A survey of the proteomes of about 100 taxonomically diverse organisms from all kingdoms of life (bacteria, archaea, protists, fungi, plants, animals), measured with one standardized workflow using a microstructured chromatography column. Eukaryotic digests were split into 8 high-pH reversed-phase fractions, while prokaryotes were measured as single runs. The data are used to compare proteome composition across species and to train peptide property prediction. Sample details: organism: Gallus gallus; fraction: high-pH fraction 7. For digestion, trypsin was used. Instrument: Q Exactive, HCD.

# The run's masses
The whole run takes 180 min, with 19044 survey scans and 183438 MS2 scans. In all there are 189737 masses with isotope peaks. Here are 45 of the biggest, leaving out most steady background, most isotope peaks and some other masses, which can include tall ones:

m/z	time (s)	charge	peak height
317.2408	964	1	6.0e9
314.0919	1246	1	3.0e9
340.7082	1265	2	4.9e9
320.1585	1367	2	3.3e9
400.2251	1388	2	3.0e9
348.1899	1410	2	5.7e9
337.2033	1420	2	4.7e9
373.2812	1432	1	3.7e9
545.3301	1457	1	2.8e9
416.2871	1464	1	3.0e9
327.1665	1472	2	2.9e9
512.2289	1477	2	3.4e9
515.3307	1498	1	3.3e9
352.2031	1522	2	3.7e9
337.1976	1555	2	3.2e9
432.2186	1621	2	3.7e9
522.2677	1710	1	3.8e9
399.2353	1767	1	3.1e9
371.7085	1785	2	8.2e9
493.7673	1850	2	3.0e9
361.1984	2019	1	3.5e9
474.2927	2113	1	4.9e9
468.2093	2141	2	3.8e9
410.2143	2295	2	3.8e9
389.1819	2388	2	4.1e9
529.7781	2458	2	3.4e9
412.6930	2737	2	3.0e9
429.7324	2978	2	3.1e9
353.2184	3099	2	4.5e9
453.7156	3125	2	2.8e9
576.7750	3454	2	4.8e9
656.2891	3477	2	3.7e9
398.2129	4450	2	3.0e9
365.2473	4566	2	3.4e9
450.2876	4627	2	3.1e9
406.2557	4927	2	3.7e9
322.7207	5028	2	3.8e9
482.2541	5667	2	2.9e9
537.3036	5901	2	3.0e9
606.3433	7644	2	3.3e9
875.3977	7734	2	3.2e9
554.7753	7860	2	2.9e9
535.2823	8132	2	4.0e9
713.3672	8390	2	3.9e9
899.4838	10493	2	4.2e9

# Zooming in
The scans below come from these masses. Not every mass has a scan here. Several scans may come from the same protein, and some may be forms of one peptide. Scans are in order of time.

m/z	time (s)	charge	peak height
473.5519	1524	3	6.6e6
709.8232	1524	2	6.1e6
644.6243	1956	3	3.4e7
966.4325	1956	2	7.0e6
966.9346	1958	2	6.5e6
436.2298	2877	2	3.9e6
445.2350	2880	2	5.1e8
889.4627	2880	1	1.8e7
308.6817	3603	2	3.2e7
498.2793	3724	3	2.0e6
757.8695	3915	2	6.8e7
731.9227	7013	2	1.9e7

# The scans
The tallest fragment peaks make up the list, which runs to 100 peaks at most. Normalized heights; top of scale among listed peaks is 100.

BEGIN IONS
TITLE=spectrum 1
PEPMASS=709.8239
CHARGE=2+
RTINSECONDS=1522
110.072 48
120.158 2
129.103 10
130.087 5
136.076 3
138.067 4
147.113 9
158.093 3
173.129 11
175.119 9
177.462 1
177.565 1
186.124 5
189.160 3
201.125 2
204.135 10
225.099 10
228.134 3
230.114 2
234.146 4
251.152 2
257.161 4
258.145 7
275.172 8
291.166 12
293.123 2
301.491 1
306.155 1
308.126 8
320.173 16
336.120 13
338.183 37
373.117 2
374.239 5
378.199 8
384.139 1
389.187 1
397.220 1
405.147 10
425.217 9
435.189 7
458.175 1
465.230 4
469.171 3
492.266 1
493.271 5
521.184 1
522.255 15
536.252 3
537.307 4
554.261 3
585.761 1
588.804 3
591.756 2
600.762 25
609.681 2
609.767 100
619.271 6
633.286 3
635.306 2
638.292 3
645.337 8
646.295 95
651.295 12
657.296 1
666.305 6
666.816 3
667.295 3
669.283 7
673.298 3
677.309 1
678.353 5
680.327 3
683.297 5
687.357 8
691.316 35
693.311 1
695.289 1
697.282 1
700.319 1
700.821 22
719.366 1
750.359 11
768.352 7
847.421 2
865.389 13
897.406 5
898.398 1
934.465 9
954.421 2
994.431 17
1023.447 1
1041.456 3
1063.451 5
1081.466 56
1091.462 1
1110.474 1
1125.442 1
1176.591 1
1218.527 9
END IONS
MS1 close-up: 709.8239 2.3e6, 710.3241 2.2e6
Top candidate: SLHSEDVEGSSSGK (prob. 99%)
From: Peroxisomal membrane protein PEX16 (PEX16, A0A8V0ZNB2)
Peaks accounted for: y12++ 609.77, y11+ 1081.47, imm. H 110.07, b3+ 338.18, y12-H2O++ 600.76, parent-H2O++ 700.82, y10+ 994.43, b3-H2O+ 320.17, y6+ 522.26, y9+ 865.39, y7+ 651.30, y3+ 291.17, y8+ 750.36, a2+ 173.13, int HS 225.10, y1-H2O+ 129.10, y2+ 204.14, y1+ 147.11, y12+ 1218.53, b4+ 425.22, y4+ 378.20, b7+ 768.35, b6+ 669.28, y13++ 666.31, y1-NH3+ 130.09, b8+ 897.41, y2-H2O+ 186.12, y11-H2O+ 1063.45, y5+ 465.23, b5+ 554.26, int HSED 469.17, b5-H2O+ 536.25, y7-H2O+ 633.29, b10+ 1041.46, int LH 251.15, b2+ 201.13, b9+ 954.42, a4+ 397.22, b10-H2O+ 1023.45, y13-H2O++ 657.30, b11-H2O+ 1110.47

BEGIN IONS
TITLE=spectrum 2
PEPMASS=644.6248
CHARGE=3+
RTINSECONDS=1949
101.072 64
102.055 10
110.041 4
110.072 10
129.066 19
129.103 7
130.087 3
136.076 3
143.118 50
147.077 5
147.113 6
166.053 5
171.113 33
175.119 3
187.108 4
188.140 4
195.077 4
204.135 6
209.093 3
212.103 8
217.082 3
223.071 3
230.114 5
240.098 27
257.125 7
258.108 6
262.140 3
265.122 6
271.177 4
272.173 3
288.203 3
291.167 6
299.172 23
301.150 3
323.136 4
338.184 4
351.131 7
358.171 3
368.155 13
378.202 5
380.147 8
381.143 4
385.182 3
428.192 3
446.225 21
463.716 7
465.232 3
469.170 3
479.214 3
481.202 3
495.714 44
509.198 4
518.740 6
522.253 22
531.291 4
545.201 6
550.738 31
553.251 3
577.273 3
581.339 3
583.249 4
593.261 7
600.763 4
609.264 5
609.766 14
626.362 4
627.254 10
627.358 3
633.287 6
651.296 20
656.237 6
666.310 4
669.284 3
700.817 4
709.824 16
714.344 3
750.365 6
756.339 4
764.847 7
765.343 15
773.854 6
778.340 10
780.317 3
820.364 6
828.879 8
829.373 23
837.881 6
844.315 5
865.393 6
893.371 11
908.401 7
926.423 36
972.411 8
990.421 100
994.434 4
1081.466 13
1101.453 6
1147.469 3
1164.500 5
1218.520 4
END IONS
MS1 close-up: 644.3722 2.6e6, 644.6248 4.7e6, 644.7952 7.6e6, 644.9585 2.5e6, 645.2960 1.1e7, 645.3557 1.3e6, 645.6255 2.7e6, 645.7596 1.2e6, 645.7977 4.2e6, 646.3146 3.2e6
Relative to scan 1, this peptide measures about 513.22 Da heavier. The peaks in common include that scan's y7+, y8+, y9+, y10+, y11+, y12+, y12++ and y13++. Shifted by that mass: scan 1's b2+ to 714.34 (b6+ here).
Top candidate: EQQQSLHSEDVEGSSSGK (prob. 99%)
From: Peroxisomal membrane protein PEX16 (PEX16, A0A8V0ZNB2)
Peaks accounted for: imm. Q 101.07, b2-H2O+ 240.10, y16-NH3++ 829.37, y6+ 522.25, y7+ 651.30, y14++ 709.82, y15-NH3++ 765.34, y12++ 609.77, b3-H2O+ 368.16, y11+ 1081.47, a1+ 102.06, imm. H 110.07, y16-H2O++ 828.88, y1-H2O+ 129.10, y15-H2O++ 764.85, y9+ 865.39, y1+ 147.11, y16++ 837.88, y15++ 773.85, y8+ 750.37, y3+ 291.17, y7-H2O+ 633.29, y2+ 204.14, b2+ 258.11, b10-H2O+ 1164.50, a2+ 230.11, y4+ 378.20, y12+ 1218.52, y10+ 994.43, y14-H2O++ 700.82, y13++ 666.31, y12-H2O++ 600.76, y2-NH3+ 187.11, b5-H2O+ 583.25, int SLH 338.18, b6+ 714.34, y5+ 465.23, a3+ 358.17, int HSED 469.17, int QQQ 385.18, y1-NH3+ 130.09

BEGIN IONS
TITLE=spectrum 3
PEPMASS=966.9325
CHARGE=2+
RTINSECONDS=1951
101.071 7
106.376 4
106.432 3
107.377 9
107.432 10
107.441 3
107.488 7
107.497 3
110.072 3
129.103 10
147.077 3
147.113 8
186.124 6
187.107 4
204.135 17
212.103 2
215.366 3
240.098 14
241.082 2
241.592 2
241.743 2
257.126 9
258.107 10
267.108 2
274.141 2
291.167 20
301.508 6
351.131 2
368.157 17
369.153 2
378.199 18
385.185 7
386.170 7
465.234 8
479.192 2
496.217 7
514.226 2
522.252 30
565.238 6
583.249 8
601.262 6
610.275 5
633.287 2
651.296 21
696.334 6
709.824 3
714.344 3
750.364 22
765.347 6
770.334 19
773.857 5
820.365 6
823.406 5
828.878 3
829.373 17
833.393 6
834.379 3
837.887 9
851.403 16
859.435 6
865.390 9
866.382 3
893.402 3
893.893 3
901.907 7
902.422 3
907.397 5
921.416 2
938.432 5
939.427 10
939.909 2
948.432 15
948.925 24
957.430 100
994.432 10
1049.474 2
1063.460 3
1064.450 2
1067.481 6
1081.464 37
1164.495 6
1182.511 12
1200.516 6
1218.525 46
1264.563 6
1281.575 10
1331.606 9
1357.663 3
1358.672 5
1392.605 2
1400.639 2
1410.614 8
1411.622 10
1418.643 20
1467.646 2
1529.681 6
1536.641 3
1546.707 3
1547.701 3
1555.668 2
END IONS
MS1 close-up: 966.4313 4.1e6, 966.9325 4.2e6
Top candidate: EQQQSLHSEDVEGSSSGK isolated at M+1 (prob. 99%)
From: Peroxisomal membrane protein PEX16 (PEX16, A0A8V0ZNB2)
Peaks accounted for: parent-H2O++ 957.43, y12+ 1218.53, y11+ 1081.46, y6+ 522.25, y8+ 750.36, y7+ 651.30, y14+ 1418.64, y3+ 291.17, y4+ 378.20, y16-NH3++ 829.37, y2+ 204.14, b3-H2O+ 368.16, b7+ 851.40, b2-H2O+ 240.10, b10+ 1182.51, b12+ 13C 1411.62, b11+ 1281.58, y1-H2O+ 129.10, b2+ 258.11, y10+ 994.43, b8+ 13C 939.43, int QQ 257.13, y16++ 837.89, y13+ 1331.61, y9+ 865.39, y1+ 147.11, y5+ 465.23, b12+ 1410.61, b5-H2O+ 583.25, b3+ 386.17, int QQQ 385.19, b4-H2O+ 496.22, y17++ 901.91, imm. Q 101.07, y12-H2O+ 1200.52, b5+ 601.26, y15-NH3+ 1529.68, y15-NH3++ 765.35, b7-H2O+ 833.39, y2-H2O+ 186.12, b10-H2O+ 1164.50, b9+ 1067.48, b6-H2O+ 696.33, a7+ 823.41, y15++ 773.86, b8+ 938.43, y2-NH3+ 187.11, y17-NH3++ 893.40, y15+ 13C 1547.70, y11-H2O+ 1063.46, imm. H 110.07, y16-H2O++ 828.88, b7-NH3+ 834.38, b6+ 714.34, b14-H2O+ 1536.64, y15+ 1546.71, y14++ 709.82, b13+ 1467.65, y14-H2O+ 1400.64, y7-H2O+ 633.29, b12-H2O+ 1392.61, b4+ 514.23, y3-NH3+ 274.14, b9-H2O+ 1049.47, b2-NH3+ 241.08, b8-NH3+ 921.42, y11-NH3+ 1064.45

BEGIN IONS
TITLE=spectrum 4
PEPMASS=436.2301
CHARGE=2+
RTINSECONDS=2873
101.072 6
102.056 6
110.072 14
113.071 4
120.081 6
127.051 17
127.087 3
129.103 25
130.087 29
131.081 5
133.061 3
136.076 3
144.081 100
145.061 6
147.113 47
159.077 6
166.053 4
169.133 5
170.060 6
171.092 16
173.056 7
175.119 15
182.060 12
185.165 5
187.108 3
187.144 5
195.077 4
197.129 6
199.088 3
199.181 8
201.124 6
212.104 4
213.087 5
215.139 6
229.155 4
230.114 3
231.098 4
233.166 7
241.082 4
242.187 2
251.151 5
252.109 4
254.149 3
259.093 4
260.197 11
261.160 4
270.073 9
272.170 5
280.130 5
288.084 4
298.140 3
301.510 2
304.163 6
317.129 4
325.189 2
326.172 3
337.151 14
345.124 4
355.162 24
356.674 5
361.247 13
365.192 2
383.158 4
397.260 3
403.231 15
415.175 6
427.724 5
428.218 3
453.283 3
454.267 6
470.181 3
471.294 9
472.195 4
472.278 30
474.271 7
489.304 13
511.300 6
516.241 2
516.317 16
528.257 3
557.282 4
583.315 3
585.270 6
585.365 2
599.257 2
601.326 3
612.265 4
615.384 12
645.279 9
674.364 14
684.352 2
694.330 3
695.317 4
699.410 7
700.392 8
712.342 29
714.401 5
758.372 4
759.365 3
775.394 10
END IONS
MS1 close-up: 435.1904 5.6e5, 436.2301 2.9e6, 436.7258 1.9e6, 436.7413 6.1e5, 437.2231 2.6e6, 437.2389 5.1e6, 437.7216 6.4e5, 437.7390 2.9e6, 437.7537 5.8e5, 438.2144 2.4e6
Top candidate: GDD[Dehydrated]LQTIK (prob. 85%)
From: Heterogeneous nuclear ribonucleoprotein C (HNRNPC, F6R631, Bos taurus)
Peaks accounted for: y1+ 147.11, y4-NH3+ 472.28, y1-NH3+ 130.09, y1-H2O+ 129.10, a4+ 355.16, y4+ 489.30, y3+ 361.25, y2+ 260.20, b3+ 270.07, y4-H2O+ 471.29, b2+ 173.06, y6+ 699.41, a2+ 145.06, imm. Q 101.07, b4+ 383.16, b6+ 612.27, y5-NH3+ 585.37, y2-H2O+ 242.19

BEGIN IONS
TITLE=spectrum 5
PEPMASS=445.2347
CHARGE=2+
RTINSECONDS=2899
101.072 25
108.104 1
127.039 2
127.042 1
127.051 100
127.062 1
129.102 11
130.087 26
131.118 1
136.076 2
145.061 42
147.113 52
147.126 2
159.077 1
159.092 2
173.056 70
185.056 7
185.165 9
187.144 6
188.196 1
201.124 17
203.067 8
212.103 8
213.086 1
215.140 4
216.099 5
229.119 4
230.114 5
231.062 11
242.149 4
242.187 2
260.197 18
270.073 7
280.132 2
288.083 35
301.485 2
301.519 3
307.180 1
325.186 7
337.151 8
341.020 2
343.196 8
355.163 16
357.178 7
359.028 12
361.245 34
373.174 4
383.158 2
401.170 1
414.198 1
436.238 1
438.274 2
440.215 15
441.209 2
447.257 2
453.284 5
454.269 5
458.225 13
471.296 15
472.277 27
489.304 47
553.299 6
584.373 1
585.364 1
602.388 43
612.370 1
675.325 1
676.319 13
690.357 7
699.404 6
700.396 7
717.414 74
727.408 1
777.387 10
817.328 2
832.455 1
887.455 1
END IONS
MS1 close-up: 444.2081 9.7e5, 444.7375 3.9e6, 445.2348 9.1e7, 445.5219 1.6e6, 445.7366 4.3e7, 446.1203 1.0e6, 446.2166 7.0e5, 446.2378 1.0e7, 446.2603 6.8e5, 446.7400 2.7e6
Against scan 4, the neutral mass is about 18.01 Da heavier. The peaks in common include that scan's b2+, y1+, y2+, y3+ and y4+. Shifted by that mass: that scan's b3+ to 288.08, b4+ to 401.17, y6+ to 717.41.
Top candidate: GDDLQTIK (prob. 99%)
From: Heterogeneous nuclear ribonucleoprotein C (HNRNPC, F6R631, Bos taurus)
Peaks accounted for: y6+ 717.41, b2+ 173.06, y1+ 147.11, y4+ 489.30, y5+ 602.39, a2+ 145.06, b3+ 288.08, y3+ 361.25, y4-NH3+ 472.28, y1-NH3+ 130.09, imm. Q 101.07, y2+ 260.20, int DL-CO 201.12, y4-H2O+ 471.30, int DLQT 458.23, int DD 231.06, y1-H2O+ 129.10, int QT-H2O 212.10, int DD-CO 203.07, int LQT 343.20, int LQT-H2O 325.19, b3-H2O+ 270.07, int DLQ 357.18, y6-H2O+ 699.40, int TI-CO 187.14, int QT 230.11, a4+ 373.17, int DL 229.12, int TI 215.14, int LQ 242.15, b4-H2O+ 383.16, y2-H2O+ 242.19, b4+ 401.17, y5-NH3+ 585.36, y5-H2O+ 584.37

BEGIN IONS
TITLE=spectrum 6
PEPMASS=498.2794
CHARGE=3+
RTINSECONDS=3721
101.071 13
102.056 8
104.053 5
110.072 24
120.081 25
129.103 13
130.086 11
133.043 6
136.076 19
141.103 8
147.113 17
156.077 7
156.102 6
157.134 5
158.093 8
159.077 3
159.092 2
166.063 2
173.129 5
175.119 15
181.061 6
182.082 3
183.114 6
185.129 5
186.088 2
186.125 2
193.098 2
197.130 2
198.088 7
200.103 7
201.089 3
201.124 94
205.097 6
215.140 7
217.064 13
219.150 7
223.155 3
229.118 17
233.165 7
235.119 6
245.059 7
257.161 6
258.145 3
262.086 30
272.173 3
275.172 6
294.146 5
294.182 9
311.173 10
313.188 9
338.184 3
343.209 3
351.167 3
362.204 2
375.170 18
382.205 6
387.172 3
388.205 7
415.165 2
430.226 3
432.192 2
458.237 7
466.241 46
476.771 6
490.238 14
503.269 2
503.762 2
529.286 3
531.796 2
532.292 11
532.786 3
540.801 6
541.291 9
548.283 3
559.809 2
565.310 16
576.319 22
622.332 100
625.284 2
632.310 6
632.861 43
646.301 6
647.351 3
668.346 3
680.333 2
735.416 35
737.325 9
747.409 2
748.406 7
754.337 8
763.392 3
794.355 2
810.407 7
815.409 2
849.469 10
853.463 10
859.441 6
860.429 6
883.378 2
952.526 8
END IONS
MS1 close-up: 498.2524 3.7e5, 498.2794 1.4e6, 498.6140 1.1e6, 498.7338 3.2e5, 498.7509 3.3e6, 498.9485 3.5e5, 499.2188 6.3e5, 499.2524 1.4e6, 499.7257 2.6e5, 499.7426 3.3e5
Top candidate: DILAQVK[Carbamidomethyl]QQHQK (prob. 85%)
From: Insulin-like growth factor 2 mRNA-binding protein 1 (IGF2BP1, O42254)
Peaks accounted for: a2+ 201.12, y10++ 632.86, imm. H 110.07, y9++ 576.32, b2+ 229.12, y1+ 147.11, y1-H2O+ 129.10, imm. Q 101.07, b9-H2O++ 532.29, y1-NH3+ 130.09, y6+ 853.46, int LAQ 313.19, b5+ 541.29, y7+ 952.53, y8++ 540.80, y7++ 476.77, y2+ 275.17, y2-H2O+ 257.16, y2-NH3+ 258.15, b9-NH3++ 532.79, y5+ 668.35

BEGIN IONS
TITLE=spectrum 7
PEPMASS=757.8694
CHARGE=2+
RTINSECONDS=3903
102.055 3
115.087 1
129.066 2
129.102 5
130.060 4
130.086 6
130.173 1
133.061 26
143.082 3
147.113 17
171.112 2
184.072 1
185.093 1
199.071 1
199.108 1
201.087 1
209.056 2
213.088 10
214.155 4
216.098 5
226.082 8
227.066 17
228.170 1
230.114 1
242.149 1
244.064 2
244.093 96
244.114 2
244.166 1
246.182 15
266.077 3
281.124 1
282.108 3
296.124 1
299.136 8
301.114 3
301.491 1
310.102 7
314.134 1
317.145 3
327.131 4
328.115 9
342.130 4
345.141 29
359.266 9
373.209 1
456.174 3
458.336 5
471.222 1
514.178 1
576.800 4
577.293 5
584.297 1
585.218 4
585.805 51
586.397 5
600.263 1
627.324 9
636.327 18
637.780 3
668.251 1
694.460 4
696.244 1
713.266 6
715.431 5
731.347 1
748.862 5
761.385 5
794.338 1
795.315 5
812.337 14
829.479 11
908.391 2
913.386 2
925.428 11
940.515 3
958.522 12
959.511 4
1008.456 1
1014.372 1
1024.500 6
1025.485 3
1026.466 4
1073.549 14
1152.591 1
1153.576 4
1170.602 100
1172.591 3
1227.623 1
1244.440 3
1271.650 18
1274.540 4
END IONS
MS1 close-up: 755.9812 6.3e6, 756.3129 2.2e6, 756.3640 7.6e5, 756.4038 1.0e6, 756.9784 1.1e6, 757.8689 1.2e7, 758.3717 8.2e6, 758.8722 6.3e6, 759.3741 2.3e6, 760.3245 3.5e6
Top candidate: DQTPDENEQVIVK (prob. 99%)
From: Insulin-like growth factor 2 mRNA-binding protein 1 (IGF2BP1, O42254)
Peaks accounted for: y10+ 1170.60, b2+ 244.09, y10++ 585.81, b3+ 345.14, y11++ 636.33, y11+ 1271.65, y1+ 147.11, b2-NH3+ 227.07, y2+ 246.18, y9+ 1073.55, y8+ 958.52, y7+ 829.48, int PD 213.09, y3+ 359.27, y11-H2O++ 627.32, b3-NH3+ 328.12, b2-H2O+ 226.08, y1-NH3+ 130.09, parent-H2O++ 748.86, y4+ 458.34, y6+ 715.43, y10-NH3++ 577.29, y5+ 586.40, y1-H2O+ 129.10, a2+ 216.10, y10-H2O++ 576.80, int PDENE 585.22, b3-H2O+ 327.13, int PDE 342.13, y10-NH3+ 1153.58, int PDEN 456.17, a3+ 317.15, imm. E 102.06, y8-H2O+ 940.52, int TP-CO 171.11, int TPD-H2O 296.12, int PD-CO 185.09, y10-H2O+ 1152.59, int NEQV 471.22, y2-H2O+ 228.17, int QT 230.11, int TPD 314.13, b6-H2O+ 668.25, int TP 199.11

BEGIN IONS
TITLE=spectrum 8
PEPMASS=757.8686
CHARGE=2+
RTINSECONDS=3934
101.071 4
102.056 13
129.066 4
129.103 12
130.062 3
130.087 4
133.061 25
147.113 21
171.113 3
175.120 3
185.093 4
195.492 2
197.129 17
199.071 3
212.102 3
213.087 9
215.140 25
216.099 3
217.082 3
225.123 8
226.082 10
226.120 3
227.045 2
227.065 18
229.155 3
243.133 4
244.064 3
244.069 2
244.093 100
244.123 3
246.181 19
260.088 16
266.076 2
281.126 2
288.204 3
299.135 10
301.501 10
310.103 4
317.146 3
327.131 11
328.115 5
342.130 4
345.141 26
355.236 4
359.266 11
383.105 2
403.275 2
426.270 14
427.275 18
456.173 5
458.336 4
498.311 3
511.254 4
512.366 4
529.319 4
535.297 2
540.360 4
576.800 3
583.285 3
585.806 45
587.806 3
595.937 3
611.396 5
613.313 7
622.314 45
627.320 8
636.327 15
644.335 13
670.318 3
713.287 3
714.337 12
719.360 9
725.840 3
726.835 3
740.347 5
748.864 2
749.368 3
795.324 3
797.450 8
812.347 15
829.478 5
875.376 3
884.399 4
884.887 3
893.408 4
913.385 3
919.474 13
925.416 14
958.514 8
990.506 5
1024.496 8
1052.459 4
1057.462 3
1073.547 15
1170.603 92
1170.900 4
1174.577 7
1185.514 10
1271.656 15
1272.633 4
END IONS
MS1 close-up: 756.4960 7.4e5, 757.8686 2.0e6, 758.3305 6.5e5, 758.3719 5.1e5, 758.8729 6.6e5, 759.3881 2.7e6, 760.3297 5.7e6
The same precursor as scan 7. The peaks in common include that scan's y4+, y7+, y8+, y9+, y10+, y10++, y11+ and y11++.
Top candidate: DQTPDENEQVIVK (prob. 99%)
From: Insulin-like growth factor 2 mRNA-binding protein 1 (IGF2BP1, O42254)
Peaks accounted for: b2+ 244.09, y10+ 1170.60, y10++ 585.81, b3+ 345.14, y1+ 147.11, y2+ 246.18, b2-NH3+ 227.07, y11++ 636.33, y11+ 1271.66, y9+ 1073.55, imm. E 102.06, y1-H2O+ 129.10, y3+ 359.27, b3-H2O+ 327.13, b2-H2O+ 226.08, int PD 213.09, y11-H2O++ 627.32, y8+ 958.51, b3-NH3+ 328.12, y7+ 829.48, int PDEN 456.17, y4+ 458.34, int PDE 342.13, int PD-CO 185.09, y1-NH3+ 130.09, imm. Q 101.07, parent-H2O++ 13C 749.37, a2+ 216.10, y2-NH3+ 229.16, a3+ 317.15, y10-H2O++ 576.80, parent-H2O++ 748.86

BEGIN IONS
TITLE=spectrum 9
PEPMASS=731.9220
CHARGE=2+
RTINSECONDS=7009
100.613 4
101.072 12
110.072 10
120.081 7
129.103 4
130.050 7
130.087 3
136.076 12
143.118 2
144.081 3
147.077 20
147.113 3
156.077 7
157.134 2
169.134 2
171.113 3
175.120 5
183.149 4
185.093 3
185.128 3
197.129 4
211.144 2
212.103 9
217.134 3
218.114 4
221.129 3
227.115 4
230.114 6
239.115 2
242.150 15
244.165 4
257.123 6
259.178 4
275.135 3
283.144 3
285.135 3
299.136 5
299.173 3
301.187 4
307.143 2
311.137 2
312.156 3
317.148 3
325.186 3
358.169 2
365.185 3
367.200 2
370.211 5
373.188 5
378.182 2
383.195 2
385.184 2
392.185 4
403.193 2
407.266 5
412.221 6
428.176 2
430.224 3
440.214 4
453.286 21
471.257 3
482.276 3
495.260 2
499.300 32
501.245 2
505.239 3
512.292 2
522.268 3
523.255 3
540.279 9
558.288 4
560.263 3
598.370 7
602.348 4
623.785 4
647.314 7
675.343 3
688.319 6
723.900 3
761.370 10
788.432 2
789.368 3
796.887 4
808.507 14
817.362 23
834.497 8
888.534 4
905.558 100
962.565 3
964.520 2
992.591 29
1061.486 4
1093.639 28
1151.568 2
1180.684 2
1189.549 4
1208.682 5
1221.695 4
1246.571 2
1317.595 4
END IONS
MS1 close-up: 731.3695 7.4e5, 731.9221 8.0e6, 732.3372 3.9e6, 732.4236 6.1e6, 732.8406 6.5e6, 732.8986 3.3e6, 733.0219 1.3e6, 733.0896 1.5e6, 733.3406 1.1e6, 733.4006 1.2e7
Top candidate: AGIQTSPPIVPLNR (prob. 99%)
From: Peroxisomal membrane protein PEX16 (PEX16, A0A8V0ZNB2)
Peaks accounted for: y8+ 905.56, y4+ 499.30, y9+ 992.59, y10+ 1093.64, y8++ 453.29, b3+ 242.15, y7+ 808.51, a2+ 101.07, int QT-H2O 212.10, b6-H2O+ 540.28, y5+ 598.37, int QT 230.11, b4+ 370.21, y1+ 175.12, int PPIV 407.27, int QTS-H2O 299.14, b6+ 558.29, int VP 197.13, y11+ 1221.70, y8-NH3+ 888.53, y11-H2O++ 602.35, int PI-CO 183.15, int GI 171.11, b5+ 471.26, y4-NH3+ 482.28, int GIQ 299.17, int PLN 325.19, int SP 185.09, int QTS 317.15, int TSPP 383.20, int VP-CO 169.13, int PI 211.14, int GI-CO 143.12

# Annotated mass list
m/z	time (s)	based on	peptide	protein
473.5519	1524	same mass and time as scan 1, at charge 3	SLHSEDVEGSSSGK	PEX16
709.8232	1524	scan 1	SLHSEDVEGSSSGK	PEX16
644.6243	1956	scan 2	EQQQSLHSEDVEGSSSGK	PEX16
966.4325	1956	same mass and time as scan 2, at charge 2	EQQQSLHSEDVEGSSSGK	PEX16
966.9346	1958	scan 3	EQQQSLHSEDVEGSSSGK isolated at M+1	PEX16
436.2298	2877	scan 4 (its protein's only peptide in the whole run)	GDD[Dehydrated]LQTIK	HNRNPC (rests on one peptide)
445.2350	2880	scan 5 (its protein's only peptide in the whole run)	GDDLQTIK	HNRNPC (rests on one peptide)
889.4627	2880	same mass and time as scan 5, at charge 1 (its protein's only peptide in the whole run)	GDDLQTIK	HNRNPC (rests on one peptide)
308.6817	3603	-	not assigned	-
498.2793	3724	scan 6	DILAQVK[Carbamidomethyl]QQHQK	IGF2BP1
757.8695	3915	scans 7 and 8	DQTPDENEQVIVK	IGF2BP1
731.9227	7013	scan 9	AGIQTSPPIVPLNR	PEX16

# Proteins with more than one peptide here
- Scans 1, 2, 3 and 9: 3 peptides of Peroxisomal membrane protein PEX16 (PEX16, A0A8V0ZNB2). These scans cover residues 144-175 of its 349 residues.
- Scans 6, 7 and 8: 2 peptides of Insulin-like growth factor 2 mRNA-binding protein 1 (IGF2BP1, O42254). These scans cover residues 525-537 and 554-565 of its 576 residues.